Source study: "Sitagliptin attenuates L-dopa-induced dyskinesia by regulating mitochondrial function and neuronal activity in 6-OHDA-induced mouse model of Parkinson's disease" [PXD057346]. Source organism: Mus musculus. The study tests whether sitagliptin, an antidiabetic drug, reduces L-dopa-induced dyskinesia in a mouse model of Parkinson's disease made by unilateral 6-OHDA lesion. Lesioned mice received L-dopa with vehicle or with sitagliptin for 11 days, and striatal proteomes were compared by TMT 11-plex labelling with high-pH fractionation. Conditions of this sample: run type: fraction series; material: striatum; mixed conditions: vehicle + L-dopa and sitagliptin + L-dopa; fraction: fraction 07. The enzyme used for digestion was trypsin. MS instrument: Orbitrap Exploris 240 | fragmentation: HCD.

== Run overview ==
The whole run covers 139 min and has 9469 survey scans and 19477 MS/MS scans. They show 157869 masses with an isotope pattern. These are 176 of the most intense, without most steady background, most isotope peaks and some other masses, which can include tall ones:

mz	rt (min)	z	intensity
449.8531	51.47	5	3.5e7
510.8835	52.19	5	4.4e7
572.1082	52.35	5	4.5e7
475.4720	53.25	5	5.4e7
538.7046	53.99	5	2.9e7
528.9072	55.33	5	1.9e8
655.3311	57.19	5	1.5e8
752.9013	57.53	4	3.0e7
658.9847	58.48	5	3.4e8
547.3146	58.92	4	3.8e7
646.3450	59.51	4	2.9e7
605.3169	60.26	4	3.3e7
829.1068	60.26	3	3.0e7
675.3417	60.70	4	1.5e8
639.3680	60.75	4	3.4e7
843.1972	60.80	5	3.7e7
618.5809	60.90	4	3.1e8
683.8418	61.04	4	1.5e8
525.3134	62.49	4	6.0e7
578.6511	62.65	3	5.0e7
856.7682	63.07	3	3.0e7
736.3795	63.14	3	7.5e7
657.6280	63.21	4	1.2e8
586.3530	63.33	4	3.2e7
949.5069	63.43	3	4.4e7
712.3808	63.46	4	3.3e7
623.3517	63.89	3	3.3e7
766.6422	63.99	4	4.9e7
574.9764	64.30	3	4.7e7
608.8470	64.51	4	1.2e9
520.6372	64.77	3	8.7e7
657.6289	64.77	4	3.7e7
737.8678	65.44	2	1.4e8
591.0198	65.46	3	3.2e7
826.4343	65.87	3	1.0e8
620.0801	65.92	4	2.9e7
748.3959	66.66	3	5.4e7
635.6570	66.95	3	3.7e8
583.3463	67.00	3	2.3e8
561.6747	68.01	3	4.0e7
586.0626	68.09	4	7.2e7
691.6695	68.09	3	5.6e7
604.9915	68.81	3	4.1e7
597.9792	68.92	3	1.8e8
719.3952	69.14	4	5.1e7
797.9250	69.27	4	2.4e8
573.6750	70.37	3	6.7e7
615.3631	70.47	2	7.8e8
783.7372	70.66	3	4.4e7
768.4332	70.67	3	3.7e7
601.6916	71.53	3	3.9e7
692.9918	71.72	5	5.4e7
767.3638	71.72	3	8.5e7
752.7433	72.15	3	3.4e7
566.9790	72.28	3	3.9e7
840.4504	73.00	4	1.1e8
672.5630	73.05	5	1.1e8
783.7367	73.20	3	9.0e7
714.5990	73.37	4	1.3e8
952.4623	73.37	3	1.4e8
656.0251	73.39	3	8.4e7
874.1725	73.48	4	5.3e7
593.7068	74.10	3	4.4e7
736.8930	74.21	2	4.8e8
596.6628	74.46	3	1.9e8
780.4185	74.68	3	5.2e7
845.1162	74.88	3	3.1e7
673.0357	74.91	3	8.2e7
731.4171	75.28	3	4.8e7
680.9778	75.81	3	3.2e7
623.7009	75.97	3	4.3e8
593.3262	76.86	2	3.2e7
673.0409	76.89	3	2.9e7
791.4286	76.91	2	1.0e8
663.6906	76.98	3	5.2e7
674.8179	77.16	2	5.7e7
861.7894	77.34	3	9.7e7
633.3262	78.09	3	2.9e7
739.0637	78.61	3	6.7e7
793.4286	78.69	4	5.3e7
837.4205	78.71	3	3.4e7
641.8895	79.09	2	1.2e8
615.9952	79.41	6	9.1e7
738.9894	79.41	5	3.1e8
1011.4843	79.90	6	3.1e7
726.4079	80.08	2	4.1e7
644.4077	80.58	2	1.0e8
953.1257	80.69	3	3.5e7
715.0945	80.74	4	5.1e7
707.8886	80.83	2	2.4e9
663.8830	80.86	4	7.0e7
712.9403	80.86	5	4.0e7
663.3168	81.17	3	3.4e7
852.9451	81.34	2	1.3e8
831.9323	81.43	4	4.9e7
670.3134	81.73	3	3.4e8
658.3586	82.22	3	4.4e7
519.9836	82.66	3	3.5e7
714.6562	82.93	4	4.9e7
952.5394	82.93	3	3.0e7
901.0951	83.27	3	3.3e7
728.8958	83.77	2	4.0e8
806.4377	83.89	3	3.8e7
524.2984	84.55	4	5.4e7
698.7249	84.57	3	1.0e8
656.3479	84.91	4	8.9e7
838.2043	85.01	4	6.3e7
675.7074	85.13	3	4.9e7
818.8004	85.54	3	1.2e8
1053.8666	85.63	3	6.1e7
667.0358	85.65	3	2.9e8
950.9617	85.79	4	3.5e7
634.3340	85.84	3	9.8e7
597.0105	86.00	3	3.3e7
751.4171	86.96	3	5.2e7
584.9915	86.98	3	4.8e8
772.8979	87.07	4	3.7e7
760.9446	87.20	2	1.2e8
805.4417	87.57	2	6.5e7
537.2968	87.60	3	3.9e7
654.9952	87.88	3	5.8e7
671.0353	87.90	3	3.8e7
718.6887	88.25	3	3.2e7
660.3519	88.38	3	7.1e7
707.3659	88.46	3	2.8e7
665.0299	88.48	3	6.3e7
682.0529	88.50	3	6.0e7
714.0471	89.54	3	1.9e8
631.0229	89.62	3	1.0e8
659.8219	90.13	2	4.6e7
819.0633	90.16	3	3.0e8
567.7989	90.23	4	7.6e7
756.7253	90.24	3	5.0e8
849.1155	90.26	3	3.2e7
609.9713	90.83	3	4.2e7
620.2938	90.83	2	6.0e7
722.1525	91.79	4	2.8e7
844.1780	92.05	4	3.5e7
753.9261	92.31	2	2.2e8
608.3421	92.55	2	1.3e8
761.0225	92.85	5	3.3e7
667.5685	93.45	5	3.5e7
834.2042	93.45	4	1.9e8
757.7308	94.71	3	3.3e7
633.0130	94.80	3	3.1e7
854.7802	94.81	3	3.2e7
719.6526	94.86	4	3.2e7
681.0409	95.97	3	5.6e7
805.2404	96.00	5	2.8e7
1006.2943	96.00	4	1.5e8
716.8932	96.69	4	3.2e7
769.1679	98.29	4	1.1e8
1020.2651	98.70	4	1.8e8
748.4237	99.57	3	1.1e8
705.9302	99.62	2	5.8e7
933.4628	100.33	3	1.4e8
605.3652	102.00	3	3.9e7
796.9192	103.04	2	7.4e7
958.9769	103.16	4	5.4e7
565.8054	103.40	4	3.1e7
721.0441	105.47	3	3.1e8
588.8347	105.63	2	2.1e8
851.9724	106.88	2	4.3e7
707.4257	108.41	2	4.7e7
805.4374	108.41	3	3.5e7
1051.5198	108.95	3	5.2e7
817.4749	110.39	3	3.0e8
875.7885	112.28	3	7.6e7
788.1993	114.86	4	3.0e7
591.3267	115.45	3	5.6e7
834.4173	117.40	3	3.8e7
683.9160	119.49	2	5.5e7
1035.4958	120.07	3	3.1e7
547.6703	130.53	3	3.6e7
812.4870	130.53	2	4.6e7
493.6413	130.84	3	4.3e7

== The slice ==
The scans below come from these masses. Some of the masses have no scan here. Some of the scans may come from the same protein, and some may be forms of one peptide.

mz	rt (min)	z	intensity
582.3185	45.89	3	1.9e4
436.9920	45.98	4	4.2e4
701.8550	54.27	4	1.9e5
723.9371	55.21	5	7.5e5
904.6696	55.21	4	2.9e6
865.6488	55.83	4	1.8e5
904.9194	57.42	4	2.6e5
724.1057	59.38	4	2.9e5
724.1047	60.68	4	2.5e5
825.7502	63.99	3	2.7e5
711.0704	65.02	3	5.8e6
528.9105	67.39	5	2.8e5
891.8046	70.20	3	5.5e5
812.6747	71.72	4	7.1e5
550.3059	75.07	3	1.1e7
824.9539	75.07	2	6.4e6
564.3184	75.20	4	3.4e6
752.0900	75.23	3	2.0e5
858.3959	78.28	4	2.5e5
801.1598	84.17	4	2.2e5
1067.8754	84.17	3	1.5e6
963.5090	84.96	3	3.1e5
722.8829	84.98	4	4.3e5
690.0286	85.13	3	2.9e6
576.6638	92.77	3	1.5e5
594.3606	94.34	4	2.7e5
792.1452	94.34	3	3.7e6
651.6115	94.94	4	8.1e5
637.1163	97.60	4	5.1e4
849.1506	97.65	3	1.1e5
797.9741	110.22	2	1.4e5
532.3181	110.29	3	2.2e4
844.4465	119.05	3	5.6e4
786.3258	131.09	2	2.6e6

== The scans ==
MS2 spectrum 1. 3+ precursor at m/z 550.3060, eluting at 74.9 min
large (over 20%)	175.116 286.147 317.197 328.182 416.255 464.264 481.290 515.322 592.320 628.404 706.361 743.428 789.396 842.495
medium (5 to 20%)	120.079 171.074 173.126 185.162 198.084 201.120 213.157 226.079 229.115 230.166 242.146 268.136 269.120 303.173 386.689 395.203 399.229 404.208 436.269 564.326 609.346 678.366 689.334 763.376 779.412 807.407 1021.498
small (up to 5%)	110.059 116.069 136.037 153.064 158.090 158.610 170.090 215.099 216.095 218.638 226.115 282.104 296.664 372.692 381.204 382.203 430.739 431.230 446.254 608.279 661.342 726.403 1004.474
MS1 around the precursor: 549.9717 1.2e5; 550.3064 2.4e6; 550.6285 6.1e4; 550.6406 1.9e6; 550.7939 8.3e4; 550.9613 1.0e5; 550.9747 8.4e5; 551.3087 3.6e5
Assignment: [TMT6plex]-SFQNTVDLVIQR
Estimated probability: 99%
Source protein: Leucine-rich repeat-containing protein 7 (Lrrc7, Q80TE7)
Annotated peaks:
y1: 175.116
y2: 303.173
y3: 416.255
y4: 515.322
y5: 628.404
y6: 743.428
y7: 842.495
b1: 317.197
b2: 464.264
b3: 592.320
b4: 706.361
b5: 807.407
b7: 1021.498
y1-NH3: 158.090
y2-NH3: 286.147
y3-NH3: 399.229
y6-NH3: 726.403
b2-H2O: 446.254
b4-NH3: 689.334
b5-H2O: 789.396
b7-NH3: 1004.474
a2: 436.269
a3: 564.326
a4: 678.366
a5: 779.412
internal-TV-CO: 173.126
internal-LV-CO: 185.162
internal-NT-H2O: 198.084
internal-TV: 201.120
internal-LV: 213.157
internal-VD: 215.099
internal-NT: 216.095
internal-DL: 229.115
internal-IQ: 242.146
internal-VDL: 328.182
imm(F): 120.079
cleaved tag: 230.166

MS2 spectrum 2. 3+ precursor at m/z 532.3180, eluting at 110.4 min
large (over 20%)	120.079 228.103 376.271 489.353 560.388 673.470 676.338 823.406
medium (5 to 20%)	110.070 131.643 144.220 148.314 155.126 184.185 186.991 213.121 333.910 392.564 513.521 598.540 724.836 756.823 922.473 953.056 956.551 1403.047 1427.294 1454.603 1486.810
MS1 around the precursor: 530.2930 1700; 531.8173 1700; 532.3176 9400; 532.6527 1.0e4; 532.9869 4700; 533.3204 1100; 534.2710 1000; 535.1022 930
Assignment: [TMT6plex]-PFSDFVLALK[TMT6plex]
Estimated probability: 99%
Source protein: Mitochondrial chaperone BCS1 (Bcs1l, Q9CZP5)
Annotated peaks:
y1: 376.271
y2: 489.353
y3: 560.388
y4: 673.470
b4: 676.338
b5: 823.406
b6: 922.473
imm(F): 120.079

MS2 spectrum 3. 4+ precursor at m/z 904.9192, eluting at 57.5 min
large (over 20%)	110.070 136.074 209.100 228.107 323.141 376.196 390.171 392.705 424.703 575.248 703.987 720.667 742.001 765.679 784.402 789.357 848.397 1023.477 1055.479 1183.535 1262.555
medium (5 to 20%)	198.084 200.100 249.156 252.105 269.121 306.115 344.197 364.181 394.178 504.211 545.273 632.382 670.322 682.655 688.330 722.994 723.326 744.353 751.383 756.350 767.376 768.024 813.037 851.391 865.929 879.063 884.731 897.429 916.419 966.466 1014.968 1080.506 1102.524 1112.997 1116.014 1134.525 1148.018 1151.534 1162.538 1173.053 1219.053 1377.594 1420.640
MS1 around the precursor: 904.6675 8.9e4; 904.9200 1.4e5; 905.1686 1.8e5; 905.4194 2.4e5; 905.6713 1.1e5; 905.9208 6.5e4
Assignment: [TMT6plex]-RAEM[Oxidation]N[Deamidated]GLAAQGRYEGSGDGGAAAQSLYIANHAY selected as M+1
Estimated probability: 85%
Source protein: Fructose-bisphosphate aldolase C (Aldoc, P05063)
Annotated peaks:
y3: 390.171
y4: 504.211
y5: 575.248
y6: 688.330
y7: 851.391
b5: 848.397
b5 2+: 424.703
b8 2+: 545.273
b12 2+: 751.383
b14 2+: 897.429
b18 2+: 1055.479
b18 3+: 703.987
b19 3+: 722.994
b20 3+: 742.001
b21 2+: 1148.018
b21 3+: 765.679
b22 2+: 1183.535
b22 3+: 789.357
b23 2+: 1219.053
b23 3+: 813.037
b25 3+: 884.731
y10-NH3: 1162.538
b5-CH4SO: 784.402
internal-AQ: 200.100
internal-HA: 209.100
internal-NH: 252.105
internal-ANH: 323.141
internal-SLY: 364.181
internal-ANHA: 394.178
imm(H): 110.070
imm(Y): 136.074
b19 3+ 13C: 723.326

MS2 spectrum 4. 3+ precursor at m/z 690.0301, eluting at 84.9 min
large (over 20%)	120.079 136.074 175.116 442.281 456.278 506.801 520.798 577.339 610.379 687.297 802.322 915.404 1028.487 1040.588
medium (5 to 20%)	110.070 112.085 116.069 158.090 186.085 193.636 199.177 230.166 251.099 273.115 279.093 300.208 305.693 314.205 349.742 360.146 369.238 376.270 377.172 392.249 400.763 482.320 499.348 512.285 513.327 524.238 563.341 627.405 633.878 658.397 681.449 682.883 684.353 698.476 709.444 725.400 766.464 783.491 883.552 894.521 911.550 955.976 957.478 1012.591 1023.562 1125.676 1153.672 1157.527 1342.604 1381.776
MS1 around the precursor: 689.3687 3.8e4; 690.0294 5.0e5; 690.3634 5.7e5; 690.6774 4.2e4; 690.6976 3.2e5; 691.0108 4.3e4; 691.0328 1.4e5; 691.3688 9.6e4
Assignment: [TMT6plex]-RLQVGQELIDYFSDR
Estimated probability: 99%
Source protein: CLIP-associating protein 1 (Clasp1, Q80TV8)
Annotated peaks:
y1: 175.116
y3: 377.172
y4: 524.238
y5: 687.297
y6: 802.322
y7: 915.404
y8: 1028.487
y9: 1157.527
y11: 1342.604
b1 2+: 193.636
b2: 499.348
b3: 627.405
b3 2+: 314.205
b5: 783.491
b5 2+: 392.249
b6: 911.550
b6 2+: 456.278
b7: 1040.588
b7 2+: 520.798
b8: 1153.672
b8 2+: 577.339
b9 2+: 633.878
b10: 1381.776
y1-NH3: 158.090
y2-NH3: 273.115
y3-NH3: 360.146
b2-NH3: 482.320
b3-NH3: 610.379
b3-NH3 2+: 305.693
b4-NH3: 709.444
b5-NH3: 766.464
b6-NH3: 894.521
b7-NH3: 1023.562
b7-NH3 2+: 512.285
b10-NH3 2+: 682.883
a6: 883.552
a7: 1012.591
a8: 1125.676
precursor-NH3 3+: 684.353
internal-GQ: 186.085
internal-DY-CO: 251.099
internal-DY: 279.093
imm(R-NH3): 112.085
imm(F): 120.079
imm(Y): 136.074
cleaved tag: 230.166

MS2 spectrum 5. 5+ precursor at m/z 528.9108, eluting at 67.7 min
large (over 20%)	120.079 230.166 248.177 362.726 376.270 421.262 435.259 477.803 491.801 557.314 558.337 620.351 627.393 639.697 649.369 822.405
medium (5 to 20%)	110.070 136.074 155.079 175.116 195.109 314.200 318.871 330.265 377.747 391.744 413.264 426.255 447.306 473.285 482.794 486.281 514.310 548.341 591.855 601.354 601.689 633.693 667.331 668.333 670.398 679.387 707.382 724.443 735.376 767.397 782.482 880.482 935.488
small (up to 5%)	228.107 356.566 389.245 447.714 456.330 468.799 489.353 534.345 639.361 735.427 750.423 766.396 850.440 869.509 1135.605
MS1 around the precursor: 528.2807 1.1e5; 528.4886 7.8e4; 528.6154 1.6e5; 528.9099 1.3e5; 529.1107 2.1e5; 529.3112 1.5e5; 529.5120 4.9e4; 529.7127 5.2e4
Assignment: not identified

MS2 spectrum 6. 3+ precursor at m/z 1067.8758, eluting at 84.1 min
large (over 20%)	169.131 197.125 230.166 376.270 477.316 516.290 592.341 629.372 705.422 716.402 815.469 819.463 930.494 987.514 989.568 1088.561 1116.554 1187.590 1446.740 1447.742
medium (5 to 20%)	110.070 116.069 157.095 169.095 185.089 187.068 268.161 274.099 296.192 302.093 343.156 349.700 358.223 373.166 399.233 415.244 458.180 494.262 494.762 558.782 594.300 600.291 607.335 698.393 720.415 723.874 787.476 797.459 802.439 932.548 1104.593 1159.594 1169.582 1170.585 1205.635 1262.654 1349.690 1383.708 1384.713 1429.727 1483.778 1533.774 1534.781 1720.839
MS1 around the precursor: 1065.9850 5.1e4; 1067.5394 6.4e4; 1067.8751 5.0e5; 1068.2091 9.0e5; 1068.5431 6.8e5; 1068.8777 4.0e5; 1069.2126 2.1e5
Assignment: [TMT6plex]-QGTLSVDGEAPVVGESPSGTDGLNLDTK[TMT6plex]
Estimated probability: 99%
Source protein: Agrin (Agrn, A2ASQ1)
Annotated peaks:
y1: 376.270
y2: 477.316
y3: 592.341
y4: 705.422
y5: 819.463
y6: 932.548
y7: 989.568
y8: 1104.593
y9: 1205.635
y10: 1262.654
y11: 1349.690
y12: 1446.740
y12 2+: 723.874
y13: 1533.774
b1: 358.223
b2: 415.244
b3: 516.290
b4: 629.372
b5: 716.402
b6: 815.469
b7: 930.494
b8: 987.514
b9: 1116.554
b10: 1187.590
b12: 1383.708
y5-NH3: 802.439
b5-H2O: 698.393
b6-H2O: 797.459
b10-H2O: 1169.582
a6: 787.476
a9: 1088.561
a10: 1159.594
internal-VG: 157.095
internal-AP: 169.095
internal-PV-CO: 169.131
internal-SP: 185.089
internal-GE: 187.068
internal-PV: 197.125
internal-APV: 268.161
internal-GES: 274.099
internal-PVV: 296.192
internal-DGE: 302.093
internal-NLD: 343.156
internal-VGES: 373.166
internal-PSGTD: 458.180
cleaved tag: 230.166
b10-H2O 13C: 1170.585
b12 13C: 1384.713
y12 13C: 1447.742
y13 13C: 1534.781

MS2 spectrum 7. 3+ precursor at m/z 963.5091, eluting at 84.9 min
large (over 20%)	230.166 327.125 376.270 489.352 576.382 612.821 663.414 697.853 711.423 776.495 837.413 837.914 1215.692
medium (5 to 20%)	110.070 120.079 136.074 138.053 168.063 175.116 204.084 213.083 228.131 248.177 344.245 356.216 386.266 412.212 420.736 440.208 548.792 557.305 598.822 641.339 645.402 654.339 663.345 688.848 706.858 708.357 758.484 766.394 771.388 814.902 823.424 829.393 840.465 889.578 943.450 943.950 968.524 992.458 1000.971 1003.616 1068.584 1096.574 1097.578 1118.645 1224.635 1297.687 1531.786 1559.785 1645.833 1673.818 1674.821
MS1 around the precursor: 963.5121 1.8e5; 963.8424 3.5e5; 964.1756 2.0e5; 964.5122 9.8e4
Assignment: [TMT6plex]-RPLDEQQQTSFNPDNIISSLK[TMT6plex]
Estimated probability: 99%
Source protein: Transforming growth factor-beta receptor-associated protein 1 (Tgfbrap1, Q3UR70)
Annotated peaks:
y1: 376.270
y2: 489.352
y3: 576.382
y4: 663.414
y5: 776.495
y6: 889.578
y7: 1003.616
y8: 1118.645
y9: 1215.692
b1: 386.266
b4: 711.423
b4 2+: 356.216
b5: 840.465
b5 2+: 420.736
b6: 968.524
b7: 1096.574
b7 2+: 548.792
b8: 1224.635
b8 2+: 612.821
b9 2+: 663.345
b10 2+: 706.858
b11: 1559.785
b12: 1673.818
b12 2+: 837.413
b14 2+: 943.450
y4-H2O: 645.402
y5-H2O: 758.484
b9-H2O 2+: 654.339
b10-H2O 2+: 697.853
b11-H2O 2+: 771.388
a7: 1068.584
a11: 1531.786
a12: 1645.833
internal-PD: 213.083
internal-NI: 228.131
internal-NPD: 327.125
internal-PDNI: 440.208
imm(F): 120.079
cleaved tag: 230.166
b12 2+ 13C: 837.914
b14 2+ 13C: 943.950
b7 13C: 1097.578
b12 13C: 1674.821

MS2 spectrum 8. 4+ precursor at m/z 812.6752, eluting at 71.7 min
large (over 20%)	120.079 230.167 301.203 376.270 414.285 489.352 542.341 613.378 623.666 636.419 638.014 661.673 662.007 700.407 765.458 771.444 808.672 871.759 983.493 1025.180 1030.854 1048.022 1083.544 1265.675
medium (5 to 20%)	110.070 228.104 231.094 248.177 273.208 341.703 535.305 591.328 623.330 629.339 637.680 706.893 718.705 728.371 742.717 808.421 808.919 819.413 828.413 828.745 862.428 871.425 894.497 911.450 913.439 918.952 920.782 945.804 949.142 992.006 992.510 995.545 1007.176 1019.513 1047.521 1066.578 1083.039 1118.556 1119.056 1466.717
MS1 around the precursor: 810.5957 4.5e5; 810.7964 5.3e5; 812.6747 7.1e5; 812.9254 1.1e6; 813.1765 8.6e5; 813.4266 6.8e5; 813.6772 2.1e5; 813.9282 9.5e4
Assignment: [TMT6plex]-ALQASALNAWRGQRDN[Deamidated]AGAATEEFIK[TMT6plex]
Estimated probability: 75%
Could also be: [TMT6plex]-ALQASALNAWRGQ[Deamidated]RDNAGAATEEFIK[TMT6plex] 10%
The peaks do not settle the modification site.
Source protein: Fructose-bisphosphate aldolase C (Aldoc, P05063)
Annotated peaks (top candidate):
y1: 376.270
y2: 489.352
y3: 636.419
y4: 765.458
y5: 894.497
y6: 995.545
y7: 1066.578
y10: 1265.675
y15 2+: 918.952
b1: 301.203
b2: 414.285
b3: 542.341
b4: 613.378
b5: 700.407
b6: 771.444
b15 3+: 623.330
b16 2+: 992.006
b16 3+: 661.673
b22 3+: 828.413
b23 3+: 871.425
b16-NH3 2+: 983.493
b18-NH3 2+: 1047.521
b19-NH3 2+: 1083.039
b20-NH3 2+: 1118.556
a1: 273.208
precursor-NH3 4+: 808.421
internal-TE: 231.094
imm(F): 120.079
cleaved tag: 230.167
b16 3+ 13C: 662.007
precursor-NH3 4+ 13C: 808.672
precursor-NH3 4+ 13C2: 808.919
b22 3+ 13C: 828.745
b23 3+ 13C: 871.759
b16 2+ 13C: 992.510
b18-NH3 2+ 13C: 1048.022
b19-NH3 2+ 13C: 1083.544
b20-NH3 2+ 13C: 1119.056

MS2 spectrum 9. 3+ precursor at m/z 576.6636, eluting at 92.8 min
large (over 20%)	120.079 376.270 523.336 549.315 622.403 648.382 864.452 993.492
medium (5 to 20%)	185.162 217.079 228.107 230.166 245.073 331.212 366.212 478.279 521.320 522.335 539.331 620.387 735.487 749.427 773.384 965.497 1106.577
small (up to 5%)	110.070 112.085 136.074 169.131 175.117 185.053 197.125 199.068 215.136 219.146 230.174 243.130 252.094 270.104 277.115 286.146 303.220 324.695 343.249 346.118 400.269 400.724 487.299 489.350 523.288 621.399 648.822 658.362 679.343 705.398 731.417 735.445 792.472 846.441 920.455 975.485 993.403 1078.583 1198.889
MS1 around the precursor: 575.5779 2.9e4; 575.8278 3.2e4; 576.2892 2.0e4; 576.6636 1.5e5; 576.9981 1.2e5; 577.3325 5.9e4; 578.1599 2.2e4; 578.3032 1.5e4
Assignment: [TMT6plex]-TFAVTDELVFK[TMT6plex]
Estimated probability: 99%
Source protein: Coiled-coil domain-containing protein 22 (Ccdc22, Q9JIG7)
Annotated peaks:
y1: 376.270
y2: 523.336
y3: 622.403
y4: 735.487
b1: 331.212
b2: 478.279
b3: 549.315
b4: 648.382
b5: 749.427
b6: 864.452
b7: 993.492
b8: 1106.577
b5-H2O: 731.417
b6-H2O: 846.441
b7-H2O: 975.485
a1: 303.220
a3: 521.320
a4: 620.387
a7: 965.497
a8: 1078.583
internal-TD-H2O: 199.068
internal-EL-CO: 215.136
internal-TD: 217.079
internal-EL: 243.130
internal-DE: 245.073
internal-TDE: 346.118
imm(F): 120.079
cleaved tag: 230.166

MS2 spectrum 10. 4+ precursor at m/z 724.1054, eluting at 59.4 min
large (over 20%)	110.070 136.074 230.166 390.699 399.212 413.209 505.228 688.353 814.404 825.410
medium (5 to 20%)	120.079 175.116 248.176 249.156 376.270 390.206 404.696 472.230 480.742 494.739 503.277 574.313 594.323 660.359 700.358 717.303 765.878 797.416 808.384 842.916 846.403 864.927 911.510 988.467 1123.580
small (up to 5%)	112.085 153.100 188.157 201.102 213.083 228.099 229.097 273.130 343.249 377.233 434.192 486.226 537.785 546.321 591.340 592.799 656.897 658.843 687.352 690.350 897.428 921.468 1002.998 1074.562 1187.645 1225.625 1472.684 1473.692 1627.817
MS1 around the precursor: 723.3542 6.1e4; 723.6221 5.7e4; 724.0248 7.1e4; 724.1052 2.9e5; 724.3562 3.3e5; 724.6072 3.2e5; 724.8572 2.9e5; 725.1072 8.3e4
Assignment: [TMT6plex]-IC[Carbamidomethyl]ANHYITPM[Oxidation]MELK[TMT6plex]PN[Deamidated]AGSDR
Estimated probability: 55%
Could also be: [TMT6plex]-IC[Carbamidomethyl]ANHYITPMM[Oxidation]ELK[TMT6plex]PN[Deamidated]AGSDR 45%
The peaks do not settle the modification site.
Source protein: Ran-specific GTPase-activating protein (Ranbp1, P34022)
Annotated peaks (top candidate):
y1: 175.116
y4: 434.192
y5: 505.228
y7: 717.303
y8: 1074.562
y8 2+: 537.785
y9: 1187.645
y9 2+: 594.323
y10 2+: 658.843
y13 2+: 846.403
b1: 343.249
b2: 503.277
b3: 574.313
b4: 688.353
b5: 825.410
b5 2+: 413.209
b6: 988.467
b6 2+: 494.739
y13-CH4SO 2+: 814.404
b5-NH3: 808.384
b5-NH3 2+: 404.696
b6-NH3 2+: 486.226
b8-H2O 2+: 592.799
a3: 546.321
a4: 660.359
a5: 797.416
internal-PN[Deamidated]: 213.083
imm(H): 110.070
imm(R-NH3): 112.085
imm(Y): 136.074
cleaved tag: 230.166

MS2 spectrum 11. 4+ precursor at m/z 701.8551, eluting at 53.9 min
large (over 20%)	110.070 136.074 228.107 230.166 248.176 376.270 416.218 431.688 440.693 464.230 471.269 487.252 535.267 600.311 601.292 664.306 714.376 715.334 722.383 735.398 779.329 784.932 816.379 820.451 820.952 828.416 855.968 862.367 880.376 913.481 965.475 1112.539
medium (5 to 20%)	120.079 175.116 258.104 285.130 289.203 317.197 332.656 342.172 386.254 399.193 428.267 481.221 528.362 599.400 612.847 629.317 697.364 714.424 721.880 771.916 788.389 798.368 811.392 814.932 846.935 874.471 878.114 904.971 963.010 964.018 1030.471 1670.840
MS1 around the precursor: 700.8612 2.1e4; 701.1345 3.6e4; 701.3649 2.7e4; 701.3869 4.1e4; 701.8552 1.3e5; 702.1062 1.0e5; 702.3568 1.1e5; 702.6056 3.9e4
Assignment: [TMT6plex]-SM[Oxidation]AEDTVDAAVK[TMT6plex]FHNLNAGPSR
Estimated probability: 99%
Source protein: Glycerol-3-phosphate dehydrogenase, mitochondrial (Gpd2, Q64521)
Annotated peaks:
y1: 175.116
y4: 416.218
y5: 487.252
y6: 601.292
y7: 714.376
y8: 828.416
y9: 965.475
y10: 1112.539
y11 2+: 735.398
y12 2+: 784.932
y13 2+: 820.451
y14 2+: 855.968
y15 2+: 913.481
y16 2+: 963.010
b1: 317.197
b2: 464.230
b3: 535.267
b4: 664.306
b5: 779.329
b6: 880.376
b12 2+: 846.935
y3-NH3: 342.172
y4-NH3: 399.193
y8-NH3: 811.392
y15-NH3 2+: 904.971
b3-CH4SO: 471.269
b4-CH4SO: 600.311
b5-CH4SO: 715.334
b6-CH4SO: 816.379
b6-H2O: 862.367
b8-CH4SO: 1030.471
a1: 289.203
internal-DAA: 258.104
internal-FH: 285.130
internal-AVK[TMT6plex]: 528.362
internal-AAVK[TMT6plex]: 599.400
imm(H): 110.070
imm(F): 120.079
cleaved tag: 230.166
y13 2+ 13C: 820.952

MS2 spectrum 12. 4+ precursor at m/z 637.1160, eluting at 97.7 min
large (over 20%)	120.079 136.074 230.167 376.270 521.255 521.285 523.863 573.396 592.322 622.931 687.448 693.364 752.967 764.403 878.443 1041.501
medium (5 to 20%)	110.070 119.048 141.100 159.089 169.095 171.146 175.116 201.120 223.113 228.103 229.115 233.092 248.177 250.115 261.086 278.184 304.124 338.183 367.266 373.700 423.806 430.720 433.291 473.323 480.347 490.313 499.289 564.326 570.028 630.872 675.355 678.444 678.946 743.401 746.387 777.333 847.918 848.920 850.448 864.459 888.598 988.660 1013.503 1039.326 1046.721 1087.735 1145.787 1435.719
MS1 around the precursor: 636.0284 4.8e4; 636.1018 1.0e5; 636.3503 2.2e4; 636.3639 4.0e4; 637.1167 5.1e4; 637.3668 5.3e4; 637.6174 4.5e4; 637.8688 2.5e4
Assignment: [TMT6plex]-YGAATANYMEVVSLLK[TMT6plex]K[TMT6plex]
Estimated probability: 99%
Source protein: Glycerol-3-phosphate dehydrogenase, mitochondrial (Gpd2, Q64521)
Annotated peaks:
y1: 376.270
y2 2+: 367.266
y3 2+: 423.806
y4 2+: 480.347
y5: 1046.721
y5 2+: 523.863
y6: 1145.787
y6 2+: 573.396
y7 2+: 622.931
y8 2+: 687.448
y9 2+: 752.967
b3: 521.285
b4: 592.322
b5: 693.364
b6: 764.403
b7: 878.443
b8: 1041.501
y8-H2O 2+: 678.444
b5-H2O: 675.355
b6-H2O: 746.387
a4: 564.326
a7: 850.448
internal-SL: 201.120
internal-EV: 229.115
internal-ME-CO: 233.092
internal-ME: 261.086
imm(Y): 136.074
cleaved tag: 230.167
y8-H2O 2+ 13C: 678.946

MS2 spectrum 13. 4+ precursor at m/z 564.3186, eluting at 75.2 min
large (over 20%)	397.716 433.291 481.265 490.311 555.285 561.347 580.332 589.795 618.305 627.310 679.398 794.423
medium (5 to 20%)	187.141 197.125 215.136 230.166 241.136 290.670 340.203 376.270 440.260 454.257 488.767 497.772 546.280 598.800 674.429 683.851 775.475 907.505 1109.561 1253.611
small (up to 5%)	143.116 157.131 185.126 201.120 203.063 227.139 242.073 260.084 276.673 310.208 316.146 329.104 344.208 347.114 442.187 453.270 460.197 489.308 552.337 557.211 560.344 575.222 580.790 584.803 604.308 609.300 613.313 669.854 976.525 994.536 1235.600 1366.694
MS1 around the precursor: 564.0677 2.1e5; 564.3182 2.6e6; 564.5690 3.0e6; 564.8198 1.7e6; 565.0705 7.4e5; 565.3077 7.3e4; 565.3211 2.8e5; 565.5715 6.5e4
Assignment: [TMT6plex]-NHVVDISDSGLITIAGGK[TMT6plex]
Estimated probability: 99%
Source protein: Glycerol-3-phosphate dehydrogenase, mitochondrial (Gpd2, Q64521)
Annotated peaks:
y1: 376.270
y2: 433.291
y3: 490.311
y4: 561.347
y5: 674.429
y6: 775.475
b1: 344.208
b2: 481.265
b2 2+: 241.136
b3: 580.332
b3 2+: 290.670
b4: 679.398
b4 2+: 340.203
b5: 794.423
b5 2+: 397.716
b6: 907.505
b6 2+: 454.257
b7: 994.536
b7 2+: 497.772
b8: 1109.561
b8 2+: 555.285
b9 2+: 598.800
b10: 1253.611
b10 2+: 627.310
b11: 1366.694
b11 2+: 683.851
b7-H2O: 976.525
b7-H2O 2+: 488.767
b8-H2O 2+: 546.280
b9-H2O 2+: 589.795
b10-H2O: 1235.600
b10-H2O 2+: 618.305
a2: 453.270
a3: 552.337
internal-IA-CO: 157.131
internal-IA: 185.126
internal-IT-CO: 187.141
internal-IT-H2O: 197.125
internal-IS: 201.120
internal-SD: 203.063
internal-IT: 215.136
internal-DSG-H2O: 242.073
internal-DSG: 260.084
internal-DIS: 316.146
internal-SDSG: 347.114
cleaved tag: 230.166

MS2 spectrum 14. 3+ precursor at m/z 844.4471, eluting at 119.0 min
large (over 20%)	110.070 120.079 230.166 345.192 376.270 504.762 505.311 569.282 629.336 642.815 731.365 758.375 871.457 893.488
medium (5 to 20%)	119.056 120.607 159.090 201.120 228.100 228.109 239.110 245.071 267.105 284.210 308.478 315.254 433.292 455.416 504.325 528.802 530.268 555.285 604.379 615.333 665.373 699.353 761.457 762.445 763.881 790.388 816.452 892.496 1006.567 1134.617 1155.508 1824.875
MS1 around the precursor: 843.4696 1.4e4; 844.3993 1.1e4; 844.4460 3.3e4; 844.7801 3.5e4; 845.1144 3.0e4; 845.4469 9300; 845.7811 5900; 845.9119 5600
Assignment: [TMT6plex]-N[Deamidated]GQVELHEFLQLMSAVQ[Deamidated]K[TMT6plex]
Estimated probability: 99%
Source protein: Glycerol-3-phosphate dehydrogenase, mitochondrial (Gpd2, Q64521)
Annotated peaks:
y1: 376.270
y2: 505.311
y3: 604.379
y5: 762.445
y6: 893.488
y7: 1006.567
y8: 1134.617
b1: 345.192
b3: 530.268
b4: 629.336
b5: 758.375
b6: 871.457
b7 2+: 504.762
b8 2+: 569.282
b9 2+: 642.815
b10 2+: 699.353
internal-HE-CO: 239.110
internal-HE: 267.105
imm(H): 110.070
imm(F): 120.079
cleaved tag: 230.166

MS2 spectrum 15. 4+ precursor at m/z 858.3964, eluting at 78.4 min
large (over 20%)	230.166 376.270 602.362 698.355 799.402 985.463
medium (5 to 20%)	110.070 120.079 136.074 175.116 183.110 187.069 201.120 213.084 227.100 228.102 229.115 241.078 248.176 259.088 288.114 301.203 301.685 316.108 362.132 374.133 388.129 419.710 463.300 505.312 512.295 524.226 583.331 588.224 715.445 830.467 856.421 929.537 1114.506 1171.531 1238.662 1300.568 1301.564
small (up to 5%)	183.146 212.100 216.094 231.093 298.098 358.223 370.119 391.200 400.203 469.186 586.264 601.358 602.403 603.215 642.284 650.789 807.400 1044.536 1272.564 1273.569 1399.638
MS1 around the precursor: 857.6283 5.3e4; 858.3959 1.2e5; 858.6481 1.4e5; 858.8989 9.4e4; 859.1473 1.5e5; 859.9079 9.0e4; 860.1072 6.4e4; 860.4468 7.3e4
Assignment: [TMT6plex]-AGPGADTGEEGEVEEEVENPEM[Oxidation]VDLPEK[TMT6plex]
Estimated probability: 99%
Source protein: Metastasis-associated protein MTA1 (Mta1, Q8K4B0)
Annotated peaks:
y1: 376.270
y2: 505.312
y3: 602.362
y3 2+: 301.685
y4: 715.445
y5: 830.467
y6: 929.537
b1: 301.203
b2: 358.223
b4: 512.295
b5: 583.331
b6: 698.355
b7: 799.402
b8: 856.421
b9: 985.463
b10: 1114.506
b11: 1171.531
b12: 1300.568
b13: 1399.638
y9-CH4SO: 1238.662
a12: 1272.564
internal-AD: 187.069
internal-EV-CO: 201.120
internal-NP: 212.100
internal-PE: 227.100
internal-EV: 229.115
internal-EE-CO: 231.093
internal-EE-H2O: 241.078
internal-EE: 259.088
internal-ADT: 288.114
internal-GEE-H2O: 298.098
internal-GEE: 316.108
internal-M[Oxidation]VD: 362.132
internal-EEE-H2O: 370.119
internal-PEM[Oxidation]: 374.133
internal-EEE: 388.129
internal-PEM[Oxidation]VD: 588.224
cleaved tag: 230.166
a12 13C: 1273.569
b12 13C: 1301.564

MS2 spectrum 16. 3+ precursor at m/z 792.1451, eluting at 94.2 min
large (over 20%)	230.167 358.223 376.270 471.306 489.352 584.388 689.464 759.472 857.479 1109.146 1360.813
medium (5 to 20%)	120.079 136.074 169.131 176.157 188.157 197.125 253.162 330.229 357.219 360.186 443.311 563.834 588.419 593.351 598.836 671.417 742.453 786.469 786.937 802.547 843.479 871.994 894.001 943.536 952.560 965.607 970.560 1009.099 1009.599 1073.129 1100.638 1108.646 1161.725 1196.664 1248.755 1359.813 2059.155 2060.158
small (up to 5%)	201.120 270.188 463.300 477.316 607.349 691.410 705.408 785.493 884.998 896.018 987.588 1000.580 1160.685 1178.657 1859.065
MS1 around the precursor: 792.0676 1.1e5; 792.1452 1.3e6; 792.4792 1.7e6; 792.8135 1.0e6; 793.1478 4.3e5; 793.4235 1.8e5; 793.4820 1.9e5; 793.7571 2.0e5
Assignment: [TMT6plex]-QILSADLRSPVYLTVLK[TMT6plex]
Estimated probability: 99%
Source protein: Puromycin-sensitive aminopeptidase (Npepps, Q11011)
Annotated peaks:
y1: 376.270
y2: 489.352
y3: 588.419
y4: 689.464
y5: 802.547
y6: 965.607
y8: 1161.725
y9: 1248.755
y11 2+: 759.472
y14 2+: 896.018
y15 2+: 952.560
y16 2+: 1009.099
b1: 358.223
b2: 471.306
b3: 584.388
b4: 671.417
b5: 742.453
b6: 857.479
b7: 970.560
b8 2+: 563.834
b9 2+: 607.349
b11 2+: 705.408
b12 2+: 786.937
b13 2+: 843.479
b14 2+: 894.001
b15 2+: 943.536
y16-NH3 2+: 1000.580
b8-H2O: 1108.646
b9-NH3: 1196.664
b9-NH3 2+: 598.836
b14-H2O 2+: 884.998
a1: 330.229
a2: 443.311
precursor-NH3 3+: 786.469
internal-PV-CO: 169.131
internal-PV: 197.125
internal-LS: 201.120
internal-LR: 270.188
internal-LRS: 357.219
internal-PVY: 360.186
imm(Y): 136.074
cleaved tag: 230.167
y16 2+ 13C: 1009.599

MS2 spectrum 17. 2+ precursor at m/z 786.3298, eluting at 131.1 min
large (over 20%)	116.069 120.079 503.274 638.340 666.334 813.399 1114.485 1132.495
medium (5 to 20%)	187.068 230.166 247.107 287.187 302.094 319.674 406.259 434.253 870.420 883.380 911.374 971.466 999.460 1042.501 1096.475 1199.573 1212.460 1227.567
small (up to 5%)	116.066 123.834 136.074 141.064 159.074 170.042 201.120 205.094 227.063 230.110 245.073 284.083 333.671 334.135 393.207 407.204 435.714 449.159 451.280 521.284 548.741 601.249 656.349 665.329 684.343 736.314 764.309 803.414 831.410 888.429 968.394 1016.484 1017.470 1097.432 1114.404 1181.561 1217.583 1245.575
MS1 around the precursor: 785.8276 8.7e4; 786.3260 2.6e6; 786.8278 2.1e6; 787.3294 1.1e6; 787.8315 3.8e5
Assignment: [TMT6plex]-GFS[Phospho]YFGEDLMP
Estimated probability: 99%
Source protein: Protein kinase C epsilon type (Prkce, P16054)
Annotated peaks:
y1: 116.069
y2: 247.107
b1: 287.187
b2: 434.253
b3: 601.249
b4: 764.309
b5: 911.374
b6: 968.394
b7: 1097.432
b8: 1212.460
b3-H3PO4: 503.274
b4-H3PO4: 666.334
b5-H3PO4: 813.399
b6-H3PO4: 870.420
b7-H3PO4: 999.460
b8-H3PO4: 1114.485
b9-H3PO4: 1227.567
a2: 406.259
a4: 736.314
a5: 883.380
internal-GE-CO: 159.074
internal-GE: 187.068
internal-FG: 205.094
internal-ED-H2O: 227.063
internal-ED: 245.073
internal-GED-H2O: 284.083
internal-GED: 302.094
internal-FGE: 334.135
internal-FGED: 449.159
imm(F): 120.079
imm(Y): 136.074
cleaved tag: 230.166

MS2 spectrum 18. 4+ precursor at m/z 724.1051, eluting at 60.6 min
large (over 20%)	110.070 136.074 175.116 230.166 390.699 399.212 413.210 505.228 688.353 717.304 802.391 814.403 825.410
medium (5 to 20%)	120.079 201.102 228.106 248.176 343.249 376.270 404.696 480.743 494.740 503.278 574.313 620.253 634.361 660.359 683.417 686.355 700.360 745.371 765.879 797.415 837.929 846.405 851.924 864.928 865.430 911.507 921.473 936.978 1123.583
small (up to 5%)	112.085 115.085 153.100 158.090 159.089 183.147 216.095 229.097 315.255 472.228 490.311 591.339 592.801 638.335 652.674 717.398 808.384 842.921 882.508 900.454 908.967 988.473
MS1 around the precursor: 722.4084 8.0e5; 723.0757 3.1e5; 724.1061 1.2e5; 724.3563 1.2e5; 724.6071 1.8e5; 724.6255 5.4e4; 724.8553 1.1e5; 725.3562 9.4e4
Assignment: [TMT6plex]-IC[Carbamidomethyl]ANHYITPMM[Oxidation]ELK[TMT6plex]PN[Deamidated]AGSDR
Estimated probability: 55%
Could also be: [TMT6plex]-IC[Carbamidomethyl]ANHYITPM[Oxidation]MELK[TMT6plex]PN[Deamidated]AGSDR 45%
The peaks do not settle the modification site.
Source protein: Ran-specific GTPase-activating protein (Ranbp1, P34022)
Annotated peaks (top candidate):
y1: 175.116
y5: 505.228
y6: 620.253
y7: 717.304
y13 2+: 846.405
b1: 343.249
b2: 503.278
b3: 574.313
b4: 688.353
b5: 825.410
b5 2+: 413.210
b6: 988.473
b6 2+: 494.740
y1-NH3: 158.090
y13-CH4SO 2+: 814.403
b5-NH3: 808.384
b5-NH3 2+: 404.696
b8-H2O 2+: 592.801
a1: 315.255
a4: 660.359
a5: 797.415
internal-PM-CO: 201.102
internal-AGS: 216.095
internal-PM: 229.097
internal-LK[TMT6plex]PN[Deamidated]: 683.417
imm(H): 110.070
imm(R-NH3): 112.085
imm(Y): 136.074
cleaved tag: 230.166

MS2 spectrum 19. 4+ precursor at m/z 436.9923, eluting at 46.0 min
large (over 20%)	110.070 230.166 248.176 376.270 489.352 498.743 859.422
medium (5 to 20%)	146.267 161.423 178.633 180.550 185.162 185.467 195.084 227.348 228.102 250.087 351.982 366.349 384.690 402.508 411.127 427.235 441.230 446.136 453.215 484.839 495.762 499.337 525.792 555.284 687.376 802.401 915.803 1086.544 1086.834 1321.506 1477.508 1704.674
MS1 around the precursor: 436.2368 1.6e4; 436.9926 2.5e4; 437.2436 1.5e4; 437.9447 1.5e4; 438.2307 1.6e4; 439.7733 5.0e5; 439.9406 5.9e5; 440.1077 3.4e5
Assignment: [TMT6plex]-HGDGATLDIM[Oxidation]LK[TMT6plex]
Estimated probability: 99%
Source protein: Puromycin-sensitive aminopeptidase (Npepps, Q11011)
Annotated peaks:
y1: 376.270
y2: 489.352
b6 2+: 384.690
b7 2+: 441.230
b8 2+: 498.743
b9 2+: 555.284
imm(H): 110.070
cleaved tag: 230.166

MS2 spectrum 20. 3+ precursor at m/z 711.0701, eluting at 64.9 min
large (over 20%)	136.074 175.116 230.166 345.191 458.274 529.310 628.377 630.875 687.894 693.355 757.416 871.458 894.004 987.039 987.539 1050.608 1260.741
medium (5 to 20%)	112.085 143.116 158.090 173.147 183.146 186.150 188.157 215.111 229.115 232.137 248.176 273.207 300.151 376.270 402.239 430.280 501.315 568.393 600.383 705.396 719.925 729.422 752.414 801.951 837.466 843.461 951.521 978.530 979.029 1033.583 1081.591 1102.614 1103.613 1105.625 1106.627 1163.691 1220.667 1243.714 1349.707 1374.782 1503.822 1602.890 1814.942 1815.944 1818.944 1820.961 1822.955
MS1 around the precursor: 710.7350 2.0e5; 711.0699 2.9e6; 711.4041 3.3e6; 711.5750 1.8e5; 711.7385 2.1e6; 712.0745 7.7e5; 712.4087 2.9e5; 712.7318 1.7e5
Assignment: [TMT6plex]-DLAVENPIK[TMT6plex]YQGLGR
Estimated probability: 99%
Source protein: Mitochondrial chaperone BCS1 (Bcs1l, Q9CZP5)
Annotated peaks:
y1: 175.116
y2: 232.137
y4: 402.239
y6: 693.355
y7: 1050.608
y8: 1163.691
y9: 1260.741
y9 2+: 630.875
y10: 1374.782
y10 2+: 687.894
y11: 1503.822
y11 2+: 752.414
y12: 1602.890
y12 2+: 801.951
y13 2+: 837.466
b1: 345.191
b2: 458.274
b3: 529.310
b4: 628.377
b5: 757.416
b6: 871.458
b8: 1081.591
b9 2+: 719.925
y1-NH3: 158.090
y2-NH3: 215.111
y7-NH3: 1033.583
y9-NH3: 1243.714
a2: 430.280
a3: 501.315
a4: 600.383
a5: 729.422
a6: 843.461
precursor-NH3 3+: 705.396
internal-VE: 229.115
internal-AVE: 300.151
internal-PIK[TMT6plex]: 568.393
imm(R-NH3): 112.085
imm(Y): 136.074
cleaved tag: 230.166

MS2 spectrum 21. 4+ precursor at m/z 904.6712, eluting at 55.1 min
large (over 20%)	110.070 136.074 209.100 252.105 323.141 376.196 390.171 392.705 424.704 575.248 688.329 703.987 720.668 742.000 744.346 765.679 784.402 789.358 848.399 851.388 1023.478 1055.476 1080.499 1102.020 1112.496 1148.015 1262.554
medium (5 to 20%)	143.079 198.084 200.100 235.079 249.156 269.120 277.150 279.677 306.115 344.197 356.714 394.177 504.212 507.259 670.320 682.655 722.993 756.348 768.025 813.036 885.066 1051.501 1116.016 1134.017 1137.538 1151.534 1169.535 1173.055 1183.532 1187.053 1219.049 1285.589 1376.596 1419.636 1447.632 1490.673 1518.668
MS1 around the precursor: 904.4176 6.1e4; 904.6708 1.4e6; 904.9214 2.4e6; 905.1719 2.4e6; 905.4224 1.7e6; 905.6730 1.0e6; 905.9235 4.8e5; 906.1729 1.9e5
Assignment: [TMT6plex]-RAEM[Oxidation]N[Deamidated]GLAAQGRYEGSGDGGAAAQSLYIANHAY
Estimated probability: 90%
Source protein: Fructose-bisphosphate aldolase C (Aldoc, P05063)
Annotated peaks:
y3: 390.171
y4: 504.212
y5: 575.248
y6: 688.329
y7: 851.388
y9: 1051.501
b5: 848.399
b5 2+: 424.704
b18 2+: 1055.476
b18 3+: 703.987
b19 3+: 722.993
b20 2+: 1112.496
b20 3+: 742.000
b21 2+: 1148.015
b21 3+: 765.679
b22 2+: 1183.532
b22 3+: 789.358
b23 2+: 1219.049
b23 3+: 813.036
b5-CH4SO: 784.402
internal-AA: 143.079
internal-AQ: 200.100
internal-HA: 209.100
internal-LY-CO: 249.156
internal-NH: 252.105
internal-LY: 277.150
internal-ANH: 323.141
internal-ANHA: 394.177
imm(H): 110.070
imm(Y): 136.074

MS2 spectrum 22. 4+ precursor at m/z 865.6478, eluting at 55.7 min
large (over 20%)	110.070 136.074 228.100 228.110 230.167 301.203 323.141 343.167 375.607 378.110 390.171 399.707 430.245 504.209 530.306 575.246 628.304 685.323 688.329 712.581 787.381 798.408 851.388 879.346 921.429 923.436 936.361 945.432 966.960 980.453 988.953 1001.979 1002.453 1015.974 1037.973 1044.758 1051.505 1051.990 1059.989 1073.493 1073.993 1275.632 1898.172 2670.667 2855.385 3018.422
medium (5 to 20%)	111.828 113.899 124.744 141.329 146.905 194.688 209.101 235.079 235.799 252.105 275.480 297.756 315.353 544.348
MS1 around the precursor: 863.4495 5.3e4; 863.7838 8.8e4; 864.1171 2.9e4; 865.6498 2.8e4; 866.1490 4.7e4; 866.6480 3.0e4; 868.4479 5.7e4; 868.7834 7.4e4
Relative to scan 21, this peptide measures about 156.09 Da lighter. Recurring here: scan 21's y3, y4, y5, y6, y7 and y9.
Assignment: [TMT6plex]-AEM[Oxidation]N[Deamidated]GLAAQGRYEGSGDGGAAAQSLYIANHAY
Estimated probability: 65%
Could also be: [TMT6plex]-AEM[Oxidation]NGLAAQGRYEGSGDGGAAAQSLYIANHAY selected as M+1 15%
The 1 Da shift has two readings: isotope or deamidation.
Source protein: Fructose-bisphosphate aldolase C (Aldoc, P05063)
Annotated peaks (top candidate):
y3: 390.171
y4: 504.209
y5: 575.246
y6: 688.329
y7: 851.388
y9: 1051.505
y28 3+: 923.436
b1: 301.203
b2: 430.245
b4-CH4SO: 628.304
b5-CH4SO: 685.323
b6-CH4SO: 798.408
internal-ANH: 323.141
imm(H): 110.070
imm(Y): 136.074
cleaved tag: 230.167

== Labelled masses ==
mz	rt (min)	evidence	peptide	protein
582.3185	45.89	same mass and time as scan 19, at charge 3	[TMT6plex]-HGDGATLDIM[Oxidation]LK[TMT6plex]	Npepps
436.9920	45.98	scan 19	[TMT6plex]-HGDGATLDIM[Oxidation]LK[TMT6plex]	Npepps
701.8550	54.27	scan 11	[TMT6plex]-SM[Oxidation]AEDTVDAAVK[TMT6plex]FHNLNAGPSR	Gpd2
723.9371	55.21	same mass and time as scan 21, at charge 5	[TMT6plex]-RAEM[Oxidation]N[Deamidated]GLAAQGRYEGSGDGGAAAQSLYIANHAY	Aldoc
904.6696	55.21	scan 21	[TMT6plex]-RAEM[Oxidation]N[Deamidated]GLAAQGRYEGSGDGGAAAQSLYIANHAY	Aldoc
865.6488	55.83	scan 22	[TMT6plex]-AEM[Oxidation]N[Deamidated]GLAAQGRYEGSGDGGAAAQSLYIANHAY (uncertain)	Aldoc
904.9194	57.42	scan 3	[TMT6plex]-RAEM[Oxidation]N[Deamidated]GLAAQGRYEGSGDGGAAAQSLYIANHAY selected as M+1	Aldoc
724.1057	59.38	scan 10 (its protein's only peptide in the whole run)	[TMT6plex]-IC[Carbamidomethyl]ANHYITPM[Oxidation]MELK[TMT6plex]PN[Deamidated]AGSDR (site uncertain)	Ranbp1 (rests on one peptide)
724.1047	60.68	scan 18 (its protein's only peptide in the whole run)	[TMT6plex]-IC[Carbamidomethyl]ANHYITPMM[Oxidation]ELK[TMT6plex]PN[Deamidated]AGSDR (site uncertain)	Ranbp1 (rests on one peptide)
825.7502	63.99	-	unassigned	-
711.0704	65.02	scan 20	[TMT6plex]-DLAVENPIK[TMT6plex]YQGLGR	Bcs1l
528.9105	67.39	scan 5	unassigned	-
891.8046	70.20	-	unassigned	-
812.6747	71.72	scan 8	[TMT6plex]-ALQASALNAWRGQRDN[Deamidated]AGAATEEFIK[TMT6plex] (site uncertain)	Aldoc
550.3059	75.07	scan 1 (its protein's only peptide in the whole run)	[TMT6plex]-SFQNTVDLVIQR	Lrrc7 (rests on one peptide)
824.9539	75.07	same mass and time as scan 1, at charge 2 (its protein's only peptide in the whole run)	[TMT6plex]-SFQNTVDLVIQR	Lrrc7 (rests on one peptide)
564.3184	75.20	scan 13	[TMT6plex]-NHVVDISDSGLITIAGGK[TMT6plex]	Gpd2
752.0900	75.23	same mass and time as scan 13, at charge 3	[TMT6plex]-NHVVDISDSGLITIAGGK[TMT6plex]	Gpd2
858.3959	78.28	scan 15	[TMT6plex]-AGPGADTGEEGEVEEEVENPEM[Oxidation]VDLPEK[TMT6plex]	Mta1
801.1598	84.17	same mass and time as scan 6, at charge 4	[TMT6plex]-QGTLSVDGEAPVVGESPSGTDGLNLDTK[TMT6plex]	Agrn
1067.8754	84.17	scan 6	[TMT6plex]-QGTLSVDGEAPVVGESPSGTDGLNLDTK[TMT6plex]	Agrn
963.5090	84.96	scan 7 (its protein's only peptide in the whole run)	[TMT6plex]-RPLDEQQQTSFNPDNIISSLK[TMT6plex]	Tgfbrap1 (rests on one peptide)
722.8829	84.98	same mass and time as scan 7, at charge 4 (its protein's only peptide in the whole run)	[TMT6plex]-RPLDEQQQTSFNPDNIISSLK[TMT6plex]	Tgfbrap1 (rests on one peptide)
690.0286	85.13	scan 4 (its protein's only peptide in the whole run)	[TMT6plex]-RLQVGQELIDYFSDR	Clasp1 (rests on one peptide)
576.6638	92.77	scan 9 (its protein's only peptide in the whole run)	[TMT6plex]-TFAVTDELVFK[TMT6plex]	Ccdc22 (rests on one peptide)
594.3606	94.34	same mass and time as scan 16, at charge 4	[TMT6plex]-QILSADLRSPVYLTVLK[TMT6plex]	Npepps
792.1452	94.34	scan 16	[TMT6plex]-QILSADLRSPVYLTVLK[TMT6plex]	Npepps
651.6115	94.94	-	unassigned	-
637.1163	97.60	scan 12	[TMT6plex]-YGAATANYMEVVSLLK[TMT6plex]K[TMT6plex]	Gpd2
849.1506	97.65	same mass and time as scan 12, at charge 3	[TMT6plex]-YGAATANYMEVVSLLK[TMT6plex]K[TMT6plex]	Gpd2
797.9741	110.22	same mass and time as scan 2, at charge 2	[TMT6plex]-PFSDFVLALK[TMT6plex]	Bcs1l
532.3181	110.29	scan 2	[TMT6plex]-PFSDFVLALK[TMT6plex]	Bcs1l
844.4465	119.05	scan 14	[TMT6plex]-N[Deamidated]GQVELHEFLQLMSAVQ[Deamidated]K[TMT6plex]	Gpd2
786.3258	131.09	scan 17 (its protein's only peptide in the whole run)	[TMT6plex]-GFS[Phospho]YFGEDLMP	Prkce (rests on one peptide)

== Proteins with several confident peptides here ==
- Scans 2 and 20: 2 peptides of Mitochondrial chaperone BCS1 (Bcs1l, Q9CZP5). These scans cover residues 2-11 and 292-306 of its 418 residues.
- Scans 3, 8, 21 and 22: 3 peptides of Fructose-bisphosphate aldolase C (Aldoc, P05063). These scans cover residues 305-363 of its 363 residues.
- Scans 11, 12, 13 and 14: 4 peptides of Glycerol-3-phosphate dehydrogenase, mitochondrial (Gpd2, Q64521). These scans cover residues 239-255, 419-436, 442-463 and 676-693 of its 727 residues.
- Scans 16 and 19: 2 peptides of Puromycin-sensitive aminopeptidase (Npepps, Q11011). These scans cover residues 738-766 of its 920 residues.